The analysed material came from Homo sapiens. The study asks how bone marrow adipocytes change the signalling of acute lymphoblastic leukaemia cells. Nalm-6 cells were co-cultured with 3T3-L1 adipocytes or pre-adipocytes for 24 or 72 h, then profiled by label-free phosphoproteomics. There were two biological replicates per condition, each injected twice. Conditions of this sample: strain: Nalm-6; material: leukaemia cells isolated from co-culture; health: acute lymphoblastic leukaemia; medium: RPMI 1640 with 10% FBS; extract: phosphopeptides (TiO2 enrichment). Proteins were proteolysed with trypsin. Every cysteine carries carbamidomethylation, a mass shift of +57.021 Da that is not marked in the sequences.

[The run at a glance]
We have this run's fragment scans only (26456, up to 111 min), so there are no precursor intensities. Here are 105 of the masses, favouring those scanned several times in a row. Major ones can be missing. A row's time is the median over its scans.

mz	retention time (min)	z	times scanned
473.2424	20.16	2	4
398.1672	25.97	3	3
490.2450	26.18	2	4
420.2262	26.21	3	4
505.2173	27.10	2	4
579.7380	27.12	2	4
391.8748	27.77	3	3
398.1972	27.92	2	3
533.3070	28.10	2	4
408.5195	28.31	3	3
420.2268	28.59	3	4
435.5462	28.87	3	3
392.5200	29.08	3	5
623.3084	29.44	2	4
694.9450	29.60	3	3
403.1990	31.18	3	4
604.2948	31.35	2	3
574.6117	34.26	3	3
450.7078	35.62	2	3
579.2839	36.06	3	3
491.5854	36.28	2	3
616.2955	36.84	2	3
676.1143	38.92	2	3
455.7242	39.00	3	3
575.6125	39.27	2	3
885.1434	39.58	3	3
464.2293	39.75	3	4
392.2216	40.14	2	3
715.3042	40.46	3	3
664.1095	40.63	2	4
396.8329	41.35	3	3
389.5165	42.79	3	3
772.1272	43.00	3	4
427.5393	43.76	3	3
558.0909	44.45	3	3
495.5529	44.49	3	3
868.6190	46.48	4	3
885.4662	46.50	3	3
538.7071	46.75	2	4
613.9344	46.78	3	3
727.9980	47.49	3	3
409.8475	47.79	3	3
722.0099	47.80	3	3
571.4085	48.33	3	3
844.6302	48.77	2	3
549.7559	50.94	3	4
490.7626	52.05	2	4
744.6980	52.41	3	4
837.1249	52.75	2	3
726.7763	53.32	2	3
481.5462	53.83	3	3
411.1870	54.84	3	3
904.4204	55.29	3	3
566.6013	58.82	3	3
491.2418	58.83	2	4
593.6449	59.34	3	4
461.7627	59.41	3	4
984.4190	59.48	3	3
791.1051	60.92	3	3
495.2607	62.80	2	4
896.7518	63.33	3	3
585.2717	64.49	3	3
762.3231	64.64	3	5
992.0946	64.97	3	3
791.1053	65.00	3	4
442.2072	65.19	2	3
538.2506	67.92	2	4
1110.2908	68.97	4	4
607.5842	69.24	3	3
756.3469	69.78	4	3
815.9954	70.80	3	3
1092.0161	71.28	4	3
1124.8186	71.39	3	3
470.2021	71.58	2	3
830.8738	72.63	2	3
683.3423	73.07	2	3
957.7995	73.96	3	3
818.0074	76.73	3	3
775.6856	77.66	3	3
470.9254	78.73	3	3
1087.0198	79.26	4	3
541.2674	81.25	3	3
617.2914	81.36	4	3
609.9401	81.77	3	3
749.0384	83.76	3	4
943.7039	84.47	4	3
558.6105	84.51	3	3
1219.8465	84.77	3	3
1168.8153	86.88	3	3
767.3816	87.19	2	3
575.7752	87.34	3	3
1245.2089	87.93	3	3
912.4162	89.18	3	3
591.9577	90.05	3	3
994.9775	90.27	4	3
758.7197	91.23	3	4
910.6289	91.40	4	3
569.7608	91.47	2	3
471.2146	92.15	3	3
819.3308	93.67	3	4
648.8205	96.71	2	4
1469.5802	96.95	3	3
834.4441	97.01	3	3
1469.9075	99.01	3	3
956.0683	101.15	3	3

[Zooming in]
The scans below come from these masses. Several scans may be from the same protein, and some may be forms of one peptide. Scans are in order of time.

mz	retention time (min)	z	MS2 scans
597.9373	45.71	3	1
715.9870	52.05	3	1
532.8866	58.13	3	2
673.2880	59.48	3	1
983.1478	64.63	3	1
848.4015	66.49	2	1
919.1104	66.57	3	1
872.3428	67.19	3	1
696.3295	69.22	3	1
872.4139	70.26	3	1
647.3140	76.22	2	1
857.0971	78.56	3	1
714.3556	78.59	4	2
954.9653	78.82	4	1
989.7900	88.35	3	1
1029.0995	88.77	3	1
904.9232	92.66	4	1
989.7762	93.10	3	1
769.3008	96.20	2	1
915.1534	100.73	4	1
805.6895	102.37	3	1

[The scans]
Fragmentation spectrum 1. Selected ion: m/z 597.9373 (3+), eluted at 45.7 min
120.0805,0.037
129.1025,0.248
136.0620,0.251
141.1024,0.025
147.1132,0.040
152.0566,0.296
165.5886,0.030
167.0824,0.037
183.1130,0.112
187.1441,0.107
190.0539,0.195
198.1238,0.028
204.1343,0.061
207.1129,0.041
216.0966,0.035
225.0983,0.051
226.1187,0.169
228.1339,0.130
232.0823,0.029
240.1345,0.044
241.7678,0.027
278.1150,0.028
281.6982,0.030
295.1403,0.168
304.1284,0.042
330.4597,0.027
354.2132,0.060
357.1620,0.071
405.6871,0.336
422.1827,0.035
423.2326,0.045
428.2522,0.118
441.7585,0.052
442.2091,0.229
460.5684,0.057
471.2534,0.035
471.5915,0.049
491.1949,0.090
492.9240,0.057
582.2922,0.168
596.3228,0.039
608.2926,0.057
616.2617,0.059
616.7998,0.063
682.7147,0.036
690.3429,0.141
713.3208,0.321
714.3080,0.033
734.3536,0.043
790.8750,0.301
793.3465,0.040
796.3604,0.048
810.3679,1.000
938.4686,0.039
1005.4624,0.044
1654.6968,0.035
Identified fragments:
| m/z | ion |
|---|---|
| 120.08 | immonium F |
| 198.12 | internal PQ-CO |
| 226.12 | internal PQ |
| 228.13 | b2 |
| 354.21 | internal PQK |
| 357.16 | y6²⁺ |
| 405.69 | y7²⁺ |
| 422.18 | y3 |
| 582.29 | y10²⁺ |
| 608.29 | b11-H2O²⁺ |
| 616.26 | y5 |
| 616.80 | y11-H3PO4²⁺ |
| 690.34 | y12-H3PO4²⁺ |
| 713.32 | y6 |
| 790.88 | y14-H3PO4²⁺ |
| 793.35 | y7-NH3 |
| 810.37 | y7 |
| 938.47 | y8 |
Likeliest peptide: INSFS(+79.97)PQKPPGHCSR 0.99
From: Fanconi anemia group J protein (BRIP1, Q9BX63)

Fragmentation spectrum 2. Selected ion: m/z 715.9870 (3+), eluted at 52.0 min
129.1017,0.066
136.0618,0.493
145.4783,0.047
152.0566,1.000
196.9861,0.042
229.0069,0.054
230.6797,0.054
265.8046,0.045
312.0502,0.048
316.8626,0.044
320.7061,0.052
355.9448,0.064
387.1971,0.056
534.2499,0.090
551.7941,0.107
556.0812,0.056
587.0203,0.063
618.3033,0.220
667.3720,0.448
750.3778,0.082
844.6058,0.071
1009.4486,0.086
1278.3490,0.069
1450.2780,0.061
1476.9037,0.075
Identified fragments:
| m/z | ion |
|---|---|
| 129.10 | y1-H2O |
| 750.38 | y7 |
| 1009.45 | y20²⁺ |
Likeliest peptide: KASLQSGQEGAGDS(+79.97)PGSQFSK 0.30; else KAS(+79.97)LQSGQEGAGDSPGSQFSK 0.15; else KASLQS(+79.97)GQEGAGDSPGSQFSK 0.15; else other 0.40
The site of the modification is ambiguous.
From: Forkhead box protein O1 (FOXO1, Q12778), if the peptide is right

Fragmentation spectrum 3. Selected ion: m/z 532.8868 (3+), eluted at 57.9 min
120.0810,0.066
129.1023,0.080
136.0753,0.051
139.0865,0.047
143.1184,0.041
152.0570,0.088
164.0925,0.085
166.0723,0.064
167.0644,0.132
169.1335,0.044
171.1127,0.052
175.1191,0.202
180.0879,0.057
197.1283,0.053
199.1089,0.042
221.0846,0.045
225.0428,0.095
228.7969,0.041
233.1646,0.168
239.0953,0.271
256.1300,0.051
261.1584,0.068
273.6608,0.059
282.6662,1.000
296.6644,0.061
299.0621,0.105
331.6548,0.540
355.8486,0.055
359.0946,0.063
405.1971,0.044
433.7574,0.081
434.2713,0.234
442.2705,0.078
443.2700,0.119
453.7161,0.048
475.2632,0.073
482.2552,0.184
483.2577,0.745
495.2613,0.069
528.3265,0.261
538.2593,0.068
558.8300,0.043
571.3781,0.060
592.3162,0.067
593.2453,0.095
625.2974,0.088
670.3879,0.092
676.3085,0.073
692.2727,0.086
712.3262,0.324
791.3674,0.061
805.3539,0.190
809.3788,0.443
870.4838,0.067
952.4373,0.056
Identified fragments:
| m/z | ion |
|---|---|
| 136.08 | immonium Y |
| 175.12 | y1 |
| 405.20 | y7²⁺ |
| 453.72 | y8²⁺ |
| 538.26 | y4 |
| 593.25 | b5-H3PO4 |
| 625.30 | y5 |
| 712.33 | y6 |
| 791.37 | y7-H2O |
| 809.38 | y7 |
Likeliest peptide: RSS(+79.97)LS(+79.97)PPSSAYER 0.45; else RS(+79.97)SLS(+79.97)PPSSAYER 0.45
The site of the modification is ambiguous.
From: Histone-lysine N-methyltransferase SETD2 (SETD2, Q9BYW2)

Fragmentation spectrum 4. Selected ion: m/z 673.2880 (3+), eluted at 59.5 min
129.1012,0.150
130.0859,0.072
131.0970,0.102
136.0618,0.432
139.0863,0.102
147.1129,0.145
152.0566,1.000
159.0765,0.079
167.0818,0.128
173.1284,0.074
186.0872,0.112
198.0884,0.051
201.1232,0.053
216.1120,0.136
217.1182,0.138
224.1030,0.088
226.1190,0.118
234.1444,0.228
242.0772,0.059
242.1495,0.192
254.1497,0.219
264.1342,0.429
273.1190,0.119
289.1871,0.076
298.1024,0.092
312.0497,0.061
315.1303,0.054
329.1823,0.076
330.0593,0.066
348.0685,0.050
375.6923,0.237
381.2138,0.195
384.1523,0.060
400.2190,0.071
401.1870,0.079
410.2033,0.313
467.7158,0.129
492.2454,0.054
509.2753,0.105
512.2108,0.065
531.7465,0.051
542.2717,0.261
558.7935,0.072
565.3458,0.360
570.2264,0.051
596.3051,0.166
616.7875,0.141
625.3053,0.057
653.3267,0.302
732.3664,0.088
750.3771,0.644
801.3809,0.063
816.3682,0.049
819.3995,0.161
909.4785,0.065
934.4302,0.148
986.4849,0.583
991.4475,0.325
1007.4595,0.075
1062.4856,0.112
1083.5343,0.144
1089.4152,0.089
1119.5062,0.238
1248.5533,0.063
Identified fragments:
| m/z | ion |
|---|---|
| 129.10 | y1-H2O |
| 130.09 | y1-NH3 |
| 147.11 | y1 |
| 159.08 | b2 |
| 173.13 | internal SL-CO |
| 186.09 | internal GQ |
| 201.12 | internal SL |
| 217.12 | y2-NH3 |
| 234.14 | y2 |
| 242.15 | internal LQ |
| 254.15 | b3-H2O |
| 273.12 | internal QSG |
| 315.13 | internal GQE |
| 329.18 | internal SLQ |
| 375.69 | y7²⁺ |
| 381.21 | y3 |
| 400.22 | b4 |
| 410.20 | y8-H3PO4²⁺ |
| 467.72 | y9-H3PO4²⁺ |
| 492.25 | y4-NH3 |
| 509.28 | y4 |
| 531.75 | y11-H3PO4²⁺ |
| 596.31 | y5 |
| 653.33 | y6 |
| 732.37 | y7-H2O |
| 750.38 | y7 |
| 801.38 | b8 |
| 819.40 | y8-H3PO4 |
| 934.43 | y9-H3PO4 |
| 991.45 | y10-H3PO4 |
| 1062.49 | y11-H3PO4 |
| 1089.42 | y10 |
| 1119.51 | y12-H3PO4 |
| 1248.55 | y13-H3PO4 |
Likeliest peptide: ASLQSGQEGAGDS(+79.97)PGSQFSK 0.99
From: Forkhead box protein O1 (FOXO1, Q12778)

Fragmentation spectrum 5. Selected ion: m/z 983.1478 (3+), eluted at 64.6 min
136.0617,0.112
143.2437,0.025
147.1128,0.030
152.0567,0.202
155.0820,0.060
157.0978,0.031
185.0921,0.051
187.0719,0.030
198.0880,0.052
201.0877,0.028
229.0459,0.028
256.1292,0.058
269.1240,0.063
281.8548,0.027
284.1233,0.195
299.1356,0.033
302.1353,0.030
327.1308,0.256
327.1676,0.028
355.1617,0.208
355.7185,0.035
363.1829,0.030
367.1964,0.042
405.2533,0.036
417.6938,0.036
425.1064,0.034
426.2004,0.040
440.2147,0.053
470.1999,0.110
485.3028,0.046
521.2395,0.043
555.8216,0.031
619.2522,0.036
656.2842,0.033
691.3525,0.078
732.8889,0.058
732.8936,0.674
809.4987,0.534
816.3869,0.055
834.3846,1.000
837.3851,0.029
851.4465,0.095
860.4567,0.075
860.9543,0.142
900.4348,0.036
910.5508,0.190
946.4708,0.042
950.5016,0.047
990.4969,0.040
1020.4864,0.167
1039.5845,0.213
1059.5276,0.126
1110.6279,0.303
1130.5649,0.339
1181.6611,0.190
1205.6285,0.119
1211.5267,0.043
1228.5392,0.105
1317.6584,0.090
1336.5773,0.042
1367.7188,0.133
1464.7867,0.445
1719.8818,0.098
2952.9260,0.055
Identified fragments:
| m/z | ion |
|---|---|
| 147.11 | y1 |
| 155.08 | internal PG |
| 187.07 | internal GE |
| 198.09 | b3-H3PO4 |
| 201.09 | internal EA |
| 256.13 | internal PGT |
| 284.12 | internal PGE |
| 302.14 | internal AET |
| 327.13 | b4-H3PO4 |
| 327.17 | internal APGT |
| 355.16 | internal PGEA |
| 405.25 | y8²⁺ |
| 425.11 | b4 |
| 426.20 | internal PGEAA |
| 440.21 | b5-H3PO4 |
| 485.30 | y5 |
| 555.82 | y11²⁺ |
| 732.89 | y15²⁺ |
| 809.50 | y8 |
| 851.45 | y18-H2O²⁺ |
| 860.46 | y18²⁺ |
| 860.95 | y18²⁺ M+1 |
| 910.55 | y9 |
| 950.50 | precursor-H3PO4³⁺ |
| 1039.58 | y10 |
| 1059.53 | b12-H3PO4 |
| 1110.63 | y11 |
| 1130.56 | b13-H3PO4 |
| 1181.66 | y12 |
| 1205.63 | y26²⁺ |
| 1228.54 | b13 |
| 1367.72 | y14 |
| 1464.79 | y15 |
| 1719.88 | y18 |
Likeliest peptide: S(+79.97)AGELPAAHTAAAPGTPGEAAETPARPGLAK 0.99
From: SH2B adapter protein 3 (SH2B3, Q9UQQ2)

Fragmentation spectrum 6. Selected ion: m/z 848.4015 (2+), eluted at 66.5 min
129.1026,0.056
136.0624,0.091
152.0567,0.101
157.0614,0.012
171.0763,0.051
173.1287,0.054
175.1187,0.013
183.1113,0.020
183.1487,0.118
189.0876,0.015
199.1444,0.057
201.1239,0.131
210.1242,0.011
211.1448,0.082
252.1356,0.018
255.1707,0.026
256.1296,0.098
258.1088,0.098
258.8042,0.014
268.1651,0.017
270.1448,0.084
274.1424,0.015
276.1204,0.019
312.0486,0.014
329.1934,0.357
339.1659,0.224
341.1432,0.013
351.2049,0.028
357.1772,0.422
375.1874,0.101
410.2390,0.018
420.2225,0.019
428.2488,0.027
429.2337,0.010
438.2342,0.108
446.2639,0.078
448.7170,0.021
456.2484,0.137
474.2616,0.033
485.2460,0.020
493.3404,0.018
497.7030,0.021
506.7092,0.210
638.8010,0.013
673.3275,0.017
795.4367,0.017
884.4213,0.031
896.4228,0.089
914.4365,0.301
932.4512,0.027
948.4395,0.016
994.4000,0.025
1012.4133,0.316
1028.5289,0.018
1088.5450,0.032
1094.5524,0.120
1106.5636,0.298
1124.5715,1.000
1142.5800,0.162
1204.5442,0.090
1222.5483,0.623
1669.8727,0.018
Identified fragments:
| m/z | ion |
|---|---|
| 171.08 | internal TS-H2O |
| 173.13 | a2 |
| 175.12 | y1 |
| 183.11 | b2-H2O |
| 183.15 | internal PL-CO |
| 189.09 | internal TS |
| 201.12 | b2 |
| 211.14 | internal PL |
| 256.13 | internal SSV-H2O |
| 258.11 | internal TSS-H2O |
| 270.14 | b3-H2O |
| 274.14 | internal SSV |
| 276.12 | internal TSS |
| 329.19 | y3 |
| 357.18 | b4-H2O |
| 375.19 | b4 |
| 446.26 | a5 |
| 456.25 | b5-H2O |
| 474.26 | b5 |
| 485.25 | y5-H3PO4 |
| 497.70 | y10-H2O²⁺ |
| 506.71 | y10²⁺ |
| 673.33 | y7-H3PO4 |
| 914.44 | y10-H3PO4 |
| 994.40 | y10-H2O |
| 1012.41 | y10 |
| 1124.57 | y12-H3PO4 |
| 1204.54 | y12-H2O |
| 1222.55 | y12 |
Likeliest peptide: VTSSVPLPSGSTSS(+79.97)PGR 0.85; else VTSSVPLPSGSTS(+79.97)SPGR 0.10
The site of the modification is ambiguous.
From: Sorting nexin-17 (SNX17, Q15036)

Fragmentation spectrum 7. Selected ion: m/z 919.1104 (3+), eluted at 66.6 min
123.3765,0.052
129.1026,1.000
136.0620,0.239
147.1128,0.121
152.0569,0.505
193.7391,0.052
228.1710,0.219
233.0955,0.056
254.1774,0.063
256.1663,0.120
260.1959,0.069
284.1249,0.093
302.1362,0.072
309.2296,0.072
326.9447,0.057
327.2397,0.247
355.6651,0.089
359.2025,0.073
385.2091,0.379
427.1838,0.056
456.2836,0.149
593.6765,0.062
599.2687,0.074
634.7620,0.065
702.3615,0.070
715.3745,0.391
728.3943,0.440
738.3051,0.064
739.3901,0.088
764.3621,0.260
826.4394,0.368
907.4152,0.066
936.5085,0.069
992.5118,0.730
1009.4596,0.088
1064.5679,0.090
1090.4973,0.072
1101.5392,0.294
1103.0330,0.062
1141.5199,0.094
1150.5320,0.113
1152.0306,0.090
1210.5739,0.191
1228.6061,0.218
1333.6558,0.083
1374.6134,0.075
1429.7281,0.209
Identified fragments:
| m/z | ion |
|---|---|
| 129.10 | y1-H2O |
| 147.11 | y1 |
| 228.17 | b2 |
| 260.20 | y2 |
| 284.12 | internal PAD |
| 302.14 | internal DSV |
| 309.23 | b3-H2O |
| 327.24 | b3 |
| 456.28 | b4 |
| 599.27 | internal PADSVE |
| 715.37 | y13-H3PO4²⁺ |
| 728.39 | y6 |
| 739.39 | b7 |
| 764.36 | y13²⁺ |
| 826.44 | b8 |
| 907.42 | y16-NH3²⁺ |
| 1101.54 | y21-H3PO4²⁺ |
| 1141.52 | y21-H2O²⁺ |
| 1150.53 | y21²⁺ |
| 1210.57 | b12-H2O |
| 1228.61 | b12 |
| 1429.73 | y13-H3PO4 |
Likeliest peptide: VKVEPADSVESSPPSITHS(+79.97)PQNELK 0.65; else VKVEPADSVESSPPSIT(+79.97)HSPQNELK 0.15; else VKVEPADSVESSPPS(+79.97)ITHSPQNELK 0.05
The site of the modification is ambiguous.
From: Zinc finger protein 800 (ZNF800, Q2TB10)

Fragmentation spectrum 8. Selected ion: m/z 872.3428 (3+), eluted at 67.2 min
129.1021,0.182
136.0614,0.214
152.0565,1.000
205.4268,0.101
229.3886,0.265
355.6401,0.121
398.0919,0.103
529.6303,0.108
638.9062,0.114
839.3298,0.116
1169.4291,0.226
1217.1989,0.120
Identified fragments:
| m/z | ion |
|---|---|
| 839.33 | y7 |
| 1169.43 | y10 |
Likeliest peptide: KLDFNS(+79.97)PGGSS(+79.97)PVENSDCSTNSR 0.35; else KLDFNS(+79.97)PGGS(+79.97)SPVENSDCSTNSR 0.10; else KLDFNSPGGS(+79.97)S(+79.97)PVENSDCSTNSR 0.10; else other 0.45
The site of the modification is ambiguous.
From: Little elongation complex subunit 1 (ICE1, Q9Y2F5), if the peptide is right

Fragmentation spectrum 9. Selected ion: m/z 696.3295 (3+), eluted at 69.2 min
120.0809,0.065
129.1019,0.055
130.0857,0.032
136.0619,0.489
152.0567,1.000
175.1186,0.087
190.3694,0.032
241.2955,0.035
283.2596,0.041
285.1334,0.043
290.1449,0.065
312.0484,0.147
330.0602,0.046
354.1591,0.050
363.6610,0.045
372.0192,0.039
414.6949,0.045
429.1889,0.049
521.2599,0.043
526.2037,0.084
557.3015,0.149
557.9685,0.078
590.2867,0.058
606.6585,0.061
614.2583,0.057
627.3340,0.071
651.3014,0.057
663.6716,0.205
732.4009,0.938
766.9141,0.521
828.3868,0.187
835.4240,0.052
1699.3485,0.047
Identified fragments:
| m/z | ion |
|---|---|
| 120.08 | immonium F |
| 175.12 | y1 |
| 285.13 | internal FH |
| 290.14 | y2 |
| 414.69 | y7²⁺ |
| 521.26 | y9²⁺ |
| 526.20 | b5-H3PO4 |
| 627.33 | y11²⁺ |
| 663.67 | precursor-H3PO4³⁺ |
| 732.40 | y13²⁺ |
| 766.91 | y14-H3PO4²⁺ |
| 828.39 | y7 |
Likeliest peptide: GDFHS(+79.97)PIVLGRPPNTEDR 0.90
From: Myocyte-specific enhancer factor 2A (MEF2A, Q02078)

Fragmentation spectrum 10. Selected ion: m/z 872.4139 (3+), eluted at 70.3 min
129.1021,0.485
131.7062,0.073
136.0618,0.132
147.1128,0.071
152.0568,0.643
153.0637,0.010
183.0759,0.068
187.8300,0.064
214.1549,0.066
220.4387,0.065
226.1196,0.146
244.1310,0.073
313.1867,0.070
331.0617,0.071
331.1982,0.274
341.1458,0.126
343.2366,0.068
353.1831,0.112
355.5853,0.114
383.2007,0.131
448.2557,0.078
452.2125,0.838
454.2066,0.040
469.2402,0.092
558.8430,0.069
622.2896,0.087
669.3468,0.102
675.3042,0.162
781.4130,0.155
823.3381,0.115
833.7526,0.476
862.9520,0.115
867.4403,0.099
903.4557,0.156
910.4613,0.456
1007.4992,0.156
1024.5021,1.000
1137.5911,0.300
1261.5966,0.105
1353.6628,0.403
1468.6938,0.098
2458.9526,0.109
Identified fragments:
| m/z | ion |
|---|---|
| 129.10 | y1-H2O |
| 147.11 | y1 |
| 244.13 | y5-H3PO4²⁺ |
| 313.19 | y3-H2O |
| 331.20 | y3 |
| 383.20 | b3 |
| 781.41 | b7 |
| 910.46 | b8 |
| 1024.50 | b9 |
| 1137.59 | b10 |
| 1353.66 | b12 |
| 1468.69 | b13 |
Likeliest peptide: RPEPSTLENITDDKYATVSS(+79.97)PSK 0.50; else RPEPSTLENITDDKY(+79.97)ATVSSPSK 0.15; else RPEPSTLENITDDKYATVS(+79.97)SPSK 0.10; else RPEPSTLENITDDKYAT(+79.97)VSSPSK 0.10
The site of the modification is ambiguous.
From: OTU domain-containing protein 4 (OTUD4, Q01804)

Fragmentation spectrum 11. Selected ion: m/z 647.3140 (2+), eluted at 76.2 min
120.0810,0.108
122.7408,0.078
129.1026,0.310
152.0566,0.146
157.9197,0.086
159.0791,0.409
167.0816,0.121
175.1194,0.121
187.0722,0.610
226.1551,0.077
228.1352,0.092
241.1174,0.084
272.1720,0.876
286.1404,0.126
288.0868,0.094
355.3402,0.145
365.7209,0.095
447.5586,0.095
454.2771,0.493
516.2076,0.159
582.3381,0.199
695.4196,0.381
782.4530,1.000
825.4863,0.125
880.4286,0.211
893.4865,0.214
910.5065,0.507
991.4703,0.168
Identified fragments:
| m/z | ion |
|---|---|
| 159.08 | a2 |
| 175.12 | y1 |
| 187.07 | b2 |
| 228.14 | internal VQ |
| 272.17 | y2 |
| 286.14 | b3 |
| 454.28 | y4-H3PO4 |
| 582.34 | y5-H3PO4 |
| 695.42 | y6-H3PO4 |
| 782.45 | y7-H3PO4 |
| 880.43 | y7 |
| 910.51 | y8-H3PO4 |
| 991.47 | y8-NH3 |
Likeliest peptide: DAVQSLQLS(+79.97)PR 0.99
From: RAS protein activator like-3 (RASAL3, Q86YV0)

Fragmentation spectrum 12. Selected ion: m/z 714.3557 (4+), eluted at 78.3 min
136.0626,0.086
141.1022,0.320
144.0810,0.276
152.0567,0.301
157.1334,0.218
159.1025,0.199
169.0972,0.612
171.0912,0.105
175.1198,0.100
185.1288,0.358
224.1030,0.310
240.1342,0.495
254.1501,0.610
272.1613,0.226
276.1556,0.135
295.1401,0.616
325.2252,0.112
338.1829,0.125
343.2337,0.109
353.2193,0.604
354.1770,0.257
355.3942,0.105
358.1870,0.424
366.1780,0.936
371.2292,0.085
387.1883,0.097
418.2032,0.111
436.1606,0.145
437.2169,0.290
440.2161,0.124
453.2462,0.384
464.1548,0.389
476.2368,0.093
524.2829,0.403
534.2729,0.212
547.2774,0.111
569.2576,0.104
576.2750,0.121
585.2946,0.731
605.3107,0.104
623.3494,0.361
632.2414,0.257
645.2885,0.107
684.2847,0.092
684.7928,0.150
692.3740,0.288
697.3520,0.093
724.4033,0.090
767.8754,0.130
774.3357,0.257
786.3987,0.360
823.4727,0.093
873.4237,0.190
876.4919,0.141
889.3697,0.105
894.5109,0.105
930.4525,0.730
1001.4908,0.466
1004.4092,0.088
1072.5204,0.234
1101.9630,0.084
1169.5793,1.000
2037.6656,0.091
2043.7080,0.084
Identified fragments:
| m/z | ion |
|---|---|
| 141.10 | internal PA-CO |
| 157.13 | a2 |
| 169.10 | internal PA |
| 185.13 | b2 |
| 240.13 | internal AAP |
| 254.15 | b3-H2O |
| 272.16 | b3 |
| 276.16 | y2 |
| 343.23 | a4 |
| 353.22 | b4-H2O |
| 354.18 | internal PAGGA |
| 358.19 | y7²⁺ |
| 371.23 | b4 |
| 387.19 | y3-H2O |
| 437.22 | y9²⁺ |
| 440.22 | internal PAAAE |
| 453.25 | internal PAGGAV |
| 464.15 | internal PGS(+79.97)AA |
| 476.24 | y4 |
| 547.28 | y5 |
| 569.26 | internal PAAAEE |
| 585.29 | y13²⁺ |
| 697.35 | y7-H2O |
| 724.40 | b9 |
| 767.88 | y18-H3PO4²⁺ |
| 786.40 | y8 |
| 823.47 | b10 |
| 873.42 | y9 |
| 876.49 | b11-H2O |
| 894.51 | b11 |
| 930.45 | y10 |
| 1001.49 | y11 |
| 1072.52 | y12 |
| 1169.58 | y13 |
Likeliest peptide: LASVPAGGAVAVSAAPGS(+79.97)AAPAAGSAPAAAEEK 0.80; else LASVPAGGAVAVS(+79.97)AAPGSAAPAAGSAPAAAEEK 0.15
The site of the modification is ambiguous.
From: Large ribosomal subunit protein P2 (RPLP2, P05387)

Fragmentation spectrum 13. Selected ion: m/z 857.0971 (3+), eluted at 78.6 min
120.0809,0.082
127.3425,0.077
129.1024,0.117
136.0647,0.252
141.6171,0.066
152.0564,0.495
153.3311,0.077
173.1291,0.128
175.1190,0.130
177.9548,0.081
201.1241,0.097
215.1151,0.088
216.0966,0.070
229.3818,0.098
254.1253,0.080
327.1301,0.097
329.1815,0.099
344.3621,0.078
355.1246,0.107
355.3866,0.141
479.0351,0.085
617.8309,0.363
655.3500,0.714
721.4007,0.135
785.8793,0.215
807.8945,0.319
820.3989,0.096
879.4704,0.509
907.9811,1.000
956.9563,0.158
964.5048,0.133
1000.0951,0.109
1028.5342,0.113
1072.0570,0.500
Identified fragments:
| m/z | ion |
|---|---|
| 173.13 | a2 |
| 175.12 | y1 |
| 201.12 | b2 |
| 216.10 | internal QS |
| 329.18 | b3 |
| 617.83 | y12-H3PO4²⁺ |
| 655.35 | y6 |
| 879.47 | y17-H3PO4²⁺ |
| 907.98 | y18-H3PO4²⁺ |
| 956.96 | y18²⁺ |
| 1072.06 | y21-H3PO4²⁺ |
Likeliest peptide: TVQSQIGPPLTDSRPLGS(+79.97)PPNATR 0.80; else TVQSQIGPPLTDS(+79.97)RPLGSPPNATR 0.10
The site of the modification is ambiguous.
From: PHD finger protein 12 (PHF12, Q96QT6)

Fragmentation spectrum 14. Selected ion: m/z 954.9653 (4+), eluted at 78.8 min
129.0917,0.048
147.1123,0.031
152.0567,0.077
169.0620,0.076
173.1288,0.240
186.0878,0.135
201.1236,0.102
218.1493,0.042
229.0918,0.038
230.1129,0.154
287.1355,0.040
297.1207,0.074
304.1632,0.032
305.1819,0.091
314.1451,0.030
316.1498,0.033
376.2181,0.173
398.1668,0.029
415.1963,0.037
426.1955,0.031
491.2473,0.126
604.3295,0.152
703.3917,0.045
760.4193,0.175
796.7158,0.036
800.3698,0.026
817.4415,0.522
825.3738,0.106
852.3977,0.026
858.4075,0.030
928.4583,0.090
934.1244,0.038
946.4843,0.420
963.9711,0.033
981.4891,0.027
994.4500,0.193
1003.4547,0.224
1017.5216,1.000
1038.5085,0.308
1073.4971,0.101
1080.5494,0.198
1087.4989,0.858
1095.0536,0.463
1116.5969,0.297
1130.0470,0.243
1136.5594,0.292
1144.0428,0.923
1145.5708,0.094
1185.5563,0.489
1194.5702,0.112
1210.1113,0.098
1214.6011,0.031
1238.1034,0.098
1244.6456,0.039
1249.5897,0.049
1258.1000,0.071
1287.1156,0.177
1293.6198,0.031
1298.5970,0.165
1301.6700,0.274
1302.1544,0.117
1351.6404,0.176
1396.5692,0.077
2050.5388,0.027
Identified fragments:
| m/z | ion |
|---|---|
| 147.11 | y1 |
| 173.13 | a2 |
| 186.09 | internal QG |
| 201.12 | b2 |
| 218.15 | y2 |
| 230.11 | internal TQ |
| 287.14 | internal TQG |
| 305.18 | y3 |
| 314.15 | internal QGQ |
| 316.15 | b3 |
| 376.22 | y4 |
| 415.20 | internal TQGQ |
| 426.20 | b5-H2O |
| 491.25 | y5 |
| 604.33 | y6 |
| 703.39 | y7 |
| 760.42 | y8 |
| 796.72 | b24³⁺ |
| 800.37 | b9 |
| 817.44 | y9 |
| 825.37 | b16²⁺ |
| 858.41 | b26³⁺ |
| 928.46 | y10-H2O |
| 934.12 | b28³⁺ |
| 946.48 | y10 |
| 994.45 | b20-H2O²⁺ |
| 1003.45 | b20²⁺ |
| 1017.52 | y11 |
| 1038.51 | b22-H3PO4²⁺ |
| 1087.50 | b22²⁺ |
| 1095.05 | b23-H3PO4²⁺ |
| 1116.60 | y12 |
| 1144.04 | b23²⁺ |
| 1145.57 | b24-H3PO4²⁺ |
| 1185.56 | b24-H2O²⁺ |
| 1194.57 | b24²⁺ |
| 1238.10 | b26-H3PO4²⁺ |
| 1244.65 | y13 |
| 1249.59 | b25-H2O²⁺ |
| 1287.12 | b26²⁺ |
| 1298.60 | b14-H3PO4 |
| 1301.67 | y14 |
| 1302.15 | b27-H3PO4²⁺ |
| 1396.57 | b14 |
Likeliest peptide: SLDGAAAVDSADRS(+79.97)PRPTSAPAITQGQVAEGGVLDASAK 0.75; else SLDGAAAVDS(+79.97)ADRSPRPTSAPAITQGQVAEGGVLDASAK 0.20
The site of the modification is ambiguous.
From: Protein 4.1 (EPB41, P11171)

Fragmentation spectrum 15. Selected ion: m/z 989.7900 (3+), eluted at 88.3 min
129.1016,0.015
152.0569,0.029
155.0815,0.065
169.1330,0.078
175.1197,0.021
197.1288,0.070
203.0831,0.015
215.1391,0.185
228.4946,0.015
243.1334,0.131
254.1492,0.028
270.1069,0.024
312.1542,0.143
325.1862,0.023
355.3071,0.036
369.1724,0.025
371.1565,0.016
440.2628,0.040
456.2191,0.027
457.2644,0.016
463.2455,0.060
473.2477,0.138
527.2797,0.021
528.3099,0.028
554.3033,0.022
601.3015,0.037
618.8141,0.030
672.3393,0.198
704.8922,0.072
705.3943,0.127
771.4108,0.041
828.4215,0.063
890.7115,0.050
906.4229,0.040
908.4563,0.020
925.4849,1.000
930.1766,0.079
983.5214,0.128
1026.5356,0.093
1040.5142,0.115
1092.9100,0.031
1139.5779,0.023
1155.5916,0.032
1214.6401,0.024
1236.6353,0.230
Identified fragments:
| m/z | ion |
|---|---|
| 155.08 | internal PG |
| 169.13 | internal PV-CO |
| 175.12 | y1 |
| 197.13 | internal PV |
| 215.14 | a2 |
| 243.13 | b2 |
| 254.15 | internal PGV |
| 270.11 | internal DPG |
| 312.15 | internal PVD |
| 325.19 | internal PGVA |
| 456.22 | y4-NH3 |
| 457.26 | b4 |
| 463.25 | y9²⁺ |
| 473.25 | y4 |
| 601.30 | y5 |
| 618.81 | y12²⁺ |
| 672.34 | y6 |
| 771.41 | y7 |
| 828.42 | y8 |
| 908.46 | y9-NH3 |
| 925.48 | y9 |
| 1040.51 | y10 |
| 1139.58 | y11 |
| 1236.64 | y12 |
Likeliest peptide: ELLTSDS(+79.97)PPHNDIMTPVDPGVAQPNSR 0.45; else ELLTSDSPPHNDIMT(+79.97)PVDPGVAQPNSR 0.30; else ELLTS(+79.97)DSPPHNDIMTPVDPGVAQPNSR 0.10
The site of the modification is ambiguous.
From: Forkhead box protein O1 (FOXO1, Q12778)

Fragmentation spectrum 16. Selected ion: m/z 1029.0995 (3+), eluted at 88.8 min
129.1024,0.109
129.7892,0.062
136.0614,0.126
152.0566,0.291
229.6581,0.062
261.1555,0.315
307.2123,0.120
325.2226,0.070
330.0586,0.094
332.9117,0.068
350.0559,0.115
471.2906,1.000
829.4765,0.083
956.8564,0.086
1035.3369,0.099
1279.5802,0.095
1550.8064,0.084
Identified fragments:
| m/z | ion |
|---|---|
| 129.10 | y1-H2O |
| 261.16 | y2 |
| 307.21 | b3-H2O |
| 325.22 | b3 |
| 471.29 | y4 |
| 829.48 | y8 |
| 956.86 | b16-H3PO4²⁺ |
Likeliest peptide: KPVNYSQFDHS(+79.97)DS(+79.97)DDDFVSATVPLNK 0.15; else KPVNYS(+79.97)QFDHSDS(+79.97)DDDFVSATVPLNK 0.15; else KPVNYS(+79.97)QFDHS(+79.97)DSDDDFVSATVPLNK 0.10; else KPVNY(+79.97)SQFDHSDS(+79.97)DDDFVSATVPLNK 0.05; else other 0.55
The site of the modification is ambiguous.
From: RAD51-associated protein 1 (RAD51AP1, Q96B01), if the peptide is right

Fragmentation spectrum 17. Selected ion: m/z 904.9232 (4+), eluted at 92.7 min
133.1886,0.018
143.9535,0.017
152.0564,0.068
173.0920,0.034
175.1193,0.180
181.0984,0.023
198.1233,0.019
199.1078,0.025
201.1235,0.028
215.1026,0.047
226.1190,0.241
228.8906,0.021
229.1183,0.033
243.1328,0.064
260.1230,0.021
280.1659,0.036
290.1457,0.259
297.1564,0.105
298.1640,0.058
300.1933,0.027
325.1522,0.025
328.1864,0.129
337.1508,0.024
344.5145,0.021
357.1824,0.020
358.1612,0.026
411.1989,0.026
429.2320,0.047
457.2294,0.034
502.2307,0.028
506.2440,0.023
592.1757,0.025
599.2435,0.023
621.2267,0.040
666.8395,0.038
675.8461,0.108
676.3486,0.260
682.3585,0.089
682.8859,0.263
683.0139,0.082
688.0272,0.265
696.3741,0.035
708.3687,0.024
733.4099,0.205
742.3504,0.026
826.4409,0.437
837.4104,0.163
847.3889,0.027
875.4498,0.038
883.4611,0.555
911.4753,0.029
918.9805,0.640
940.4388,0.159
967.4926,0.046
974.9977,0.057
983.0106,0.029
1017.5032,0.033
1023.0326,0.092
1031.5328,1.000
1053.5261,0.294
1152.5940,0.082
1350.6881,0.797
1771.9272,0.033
Identified fragments:
| m/z | ion |
|---|---|
| 173.09 | b2 |
| 175.12 | y1 |
| 181.10 | internal TP-H2O |
| 198.12 | internal PQ-CO |
| 199.11 | internal TP |
| 226.12 | internal PQ |
| 243.13 | internal LE |
| 260.12 | b3 |
| 290.15 | y2 |
| 297.16 | internal PQA |
| 411.20 | internal PQAN |
| 502.23 | y4 |
| 621.23 | b6-H3PO4 |
| 682.89 | y12²⁺ |
| 688.03 | y19³⁺ |
| 733.41 | y13²⁺ |
| 826.44 | y15²⁺ |
| 883.46 | y16²⁺ |
| 918.98 | y17²⁺ |
| 983.01 | y18²⁺ |
| 1023.03 | y19-NH3²⁺ |
| 1031.53 | y19²⁺ |
| 1152.59 | y21²⁺ |
Likeliest peptide: TAST(+79.97)PT(+79.97)PPQTGGGLEPQANGETPQVAVIVRPDDR 0.65; else TAST(+79.97)PTPPQT(+79.97)GGGLEPQANGETPQVAVIVRPDDR 0.15; else other 0.20
The site of the modification is ambiguous.
From: Eukaryotic translation initiation factor 4 gamma 1 (EIF4G1, Q04637), if the peptide is right

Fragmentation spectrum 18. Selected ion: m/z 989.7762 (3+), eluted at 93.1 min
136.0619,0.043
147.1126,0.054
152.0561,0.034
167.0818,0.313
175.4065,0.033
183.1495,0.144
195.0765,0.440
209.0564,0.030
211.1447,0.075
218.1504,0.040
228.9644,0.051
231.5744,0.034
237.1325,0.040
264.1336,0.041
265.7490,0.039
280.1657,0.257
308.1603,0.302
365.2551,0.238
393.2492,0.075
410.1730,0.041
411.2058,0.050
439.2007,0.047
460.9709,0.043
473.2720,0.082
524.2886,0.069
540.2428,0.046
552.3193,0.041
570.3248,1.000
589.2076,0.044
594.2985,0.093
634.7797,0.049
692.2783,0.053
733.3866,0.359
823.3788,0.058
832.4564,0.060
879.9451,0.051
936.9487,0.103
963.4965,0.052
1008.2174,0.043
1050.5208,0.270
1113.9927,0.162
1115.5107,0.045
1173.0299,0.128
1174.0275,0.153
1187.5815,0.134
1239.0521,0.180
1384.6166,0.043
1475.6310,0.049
Identified fragments:
| m/z | ion |
|---|---|
| 147.11 | y1 |
| 183.15 | internal PI-CO |
| 211.14 | internal PI |
| 218.15 | y2 |
| 237.13 | internal VH |
| 280.17 | b3-H3PO4 |
| 393.25 | b4-H3PO4 |
| 473.27 | y5 |
| 524.29 | b5-H3PO4 |
| 552.32 | y6-H2O |
| 570.32 | y6 |
| 594.30 | y11²⁺ |
| 733.39 | y7 |
| 832.46 | y8 |
| 936.95 | y18²⁺ |
| 963.50 | y9 |
| 1050.52 | y10 |
| 1113.99 | y21-H2O²⁺ |
| 1187.58 | y11 |
| 1239.05 | y23²⁺ |
Likeliest peptide: LS(+79.97)PIMTEQDDLGEGDVHSMVYPPSAAK 0.98
From: Forkhead box protein O1 (FOXO1, Q12778)

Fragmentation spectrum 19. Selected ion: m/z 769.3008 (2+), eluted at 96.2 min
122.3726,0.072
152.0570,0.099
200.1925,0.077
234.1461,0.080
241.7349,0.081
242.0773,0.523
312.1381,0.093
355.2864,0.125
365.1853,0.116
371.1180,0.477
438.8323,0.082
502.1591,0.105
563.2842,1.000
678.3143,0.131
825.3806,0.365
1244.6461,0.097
Identified fragments:
| m/z | ion |
|---|---|
| 234.15 | y2 |
| 242.08 | b3-H3PO4 |
| 365.19 | y3 |
| 371.12 | b4-H3PO4 |
| 502.16 | b5-H3PO4 |
| 563.28 | y5 |
| 678.31 | y6 |
| 825.38 | y7 |
Likeliest peptide: S(+79.97)GDEMIFDPTMSK 0.99
From: Eukaryotic translation initiation factor 2 subunit 2 (EIF2S2, P20042)

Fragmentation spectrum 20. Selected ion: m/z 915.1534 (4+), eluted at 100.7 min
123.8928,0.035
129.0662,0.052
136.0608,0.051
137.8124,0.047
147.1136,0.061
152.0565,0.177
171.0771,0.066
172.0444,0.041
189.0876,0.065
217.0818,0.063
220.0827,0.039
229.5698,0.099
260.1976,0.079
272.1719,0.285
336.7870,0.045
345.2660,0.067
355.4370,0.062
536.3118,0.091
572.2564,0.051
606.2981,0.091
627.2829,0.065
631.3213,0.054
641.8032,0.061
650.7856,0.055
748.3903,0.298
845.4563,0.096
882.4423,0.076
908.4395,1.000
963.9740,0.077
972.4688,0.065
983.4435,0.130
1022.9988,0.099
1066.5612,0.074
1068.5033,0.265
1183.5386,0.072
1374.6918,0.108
Identified fragments:
| m/z | ion |
|---|---|
| 147.11 | y1 |
| 189.09 | a2 |
| 217.08 | b2 |
| 260.20 | y2 |
| 536.31 | y4 |
| 631.32 | y10²⁺ |
| 748.39 | y6 |
| 908.44 | y15²⁺ |
| 963.97 | y16-NH3²⁺ |
| 972.47 | y16²⁺ |
| 1023.00 | y17²⁺ |
Likeliest peptide: TDPS(+79.97)LDLHSLS(+79.97)SAETQPAQEELREDPDFEIK 0.15; else TDPS(+79.97)LDLHSLSS(+79.97)AETQPAQEELREDPDFEIK 0.15; else TDPS(+79.97)LDLHS(+79.97)LSSAETQPAQEELREDPDFEIK 0.15; else TDPSLDLHS(+79.97)LSS(+79.97)AETQPAQEELREDPDFEIK 0.10; else other 0.45
The site of the modification is ambiguous.
From: Protein 4.1 (EPB41, P11171), if the peptide is right

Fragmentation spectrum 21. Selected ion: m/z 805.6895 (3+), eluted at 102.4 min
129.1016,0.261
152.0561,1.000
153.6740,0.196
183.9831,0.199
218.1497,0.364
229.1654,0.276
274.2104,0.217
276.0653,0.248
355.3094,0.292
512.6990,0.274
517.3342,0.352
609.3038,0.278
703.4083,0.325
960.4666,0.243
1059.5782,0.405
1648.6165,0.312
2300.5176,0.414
Identified fragments:
| m/z | ion |
|---|---|
| 129.10 | y1-H2O |
| 218.15 | y2 |
| 276.07 | b2 |
| 517.33 | y5 |
| 703.41 | y6 |
| 1059.58 | y9 |
Likeliest peptide: CDAGS(+79.97)PSKDSAAEENLWSLVAK 0.40; else CDAGSPSKDS(+79.97)AAEENLWSLVAK 0.10; else CDAGSPS(+79.97)KDSAAEENLWSLVAK 0.10; else other 0.40
The site of the modification is ambiguous.
From: Zinc finger BED domain-containing protein 4 (ZBED4, O75132), if the peptide is right

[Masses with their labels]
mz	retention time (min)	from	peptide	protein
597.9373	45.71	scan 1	INSFS(+79.97)PQKPPGHCSR	BRIP1
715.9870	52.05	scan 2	KASLQSGQEGAGDS(+79.97)PGSQFSK (only a guess)	FOXO1, if the peptide is right
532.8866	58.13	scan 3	RSS(+79.97)LS(+79.97)PPSSAYER (site uncertain)	SETD2
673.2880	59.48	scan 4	ASLQSGQEGAGDS(+79.97)PGSQFSK	FOXO1
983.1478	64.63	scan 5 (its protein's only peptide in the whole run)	S(+79.97)AGELPAAHTAAAPGTPGEAAETPARPGLAK	SH2B3 (rests on one peptide)
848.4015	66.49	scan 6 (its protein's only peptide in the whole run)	VTSSVPLPSGSTSS(+79.97)PGR (site uncertain)	SNX17 (rests on one peptide)
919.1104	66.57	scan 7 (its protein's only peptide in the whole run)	VKVEPADSVESSPPSITHS(+79.97)PQNELK (site uncertain)	ZNF800 (rests on one peptide)
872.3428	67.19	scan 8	KLDFNS(+79.97)PGGSS(+79.97)PVENSDCSTNSR (only a guess)	ICE1, if the peptide is right
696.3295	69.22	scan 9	GDFHS(+79.97)PIVLGRPPNTEDR	MEF2A
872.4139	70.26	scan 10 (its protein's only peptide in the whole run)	RPEPSTLENITDDKYATVSS(+79.97)PSK (site uncertain)	OTUD4 (rests on one peptide)
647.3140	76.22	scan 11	DAVQSLQLS(+79.97)PR	RASAL3
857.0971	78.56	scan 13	TVQSQIGPPLTDSRPLGS(+79.97)PPNATR (site uncertain)	PHF12
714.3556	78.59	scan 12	LASVPAGGAVAVSAAPGS(+79.97)AAPAAGSAPAAAEEK (site uncertain)	RPLP2
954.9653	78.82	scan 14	SLDGAAAVDSADRS(+79.97)PRPTSAPAITQGQVAEGGVLDASAK (site uncertain)	EPB41
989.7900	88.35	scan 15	ELLTSDS(+79.97)PPHNDIMTPVDPGVAQPNSR (site uncertain)	FOXO1
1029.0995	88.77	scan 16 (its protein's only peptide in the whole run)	KPVNYSQFDHS(+79.97)DS(+79.97)DDDFVSATVPLNK (only a guess)	RAD51AP1, if the peptide is right (rests on one peptide)
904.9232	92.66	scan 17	TAST(+79.97)PT(+79.97)PPQTGGGLEPQANGETPQVAVIVRPDDR (uncertain)	EIF4G1, if the peptide is right
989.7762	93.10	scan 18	LS(+79.97)PIMTEQDDLGEGDVHSMVYPPSAAK	FOXO1
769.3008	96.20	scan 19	S(+79.97)GDEMIFDPTMSK	EIF2S2
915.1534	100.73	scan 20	TDPS(+79.97)LDLHSLS(+79.97)SAETQPAQEELREDPDFEIK (only a guess)	EPB41, if the peptide is right
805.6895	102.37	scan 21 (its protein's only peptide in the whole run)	CDAGS(+79.97)PSKDSAAEENLWSLVAK (only a guess)	ZBED4, if the peptide is right (rests on one peptide)

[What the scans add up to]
- Scans 4, 15 and 18: 3 peptides of Forkhead box protein O1 (FOXO1, Q12778). These scans cover residues 275-294, 328-354 and 464-490 of its 655 residues. Scan 2 may belong here too.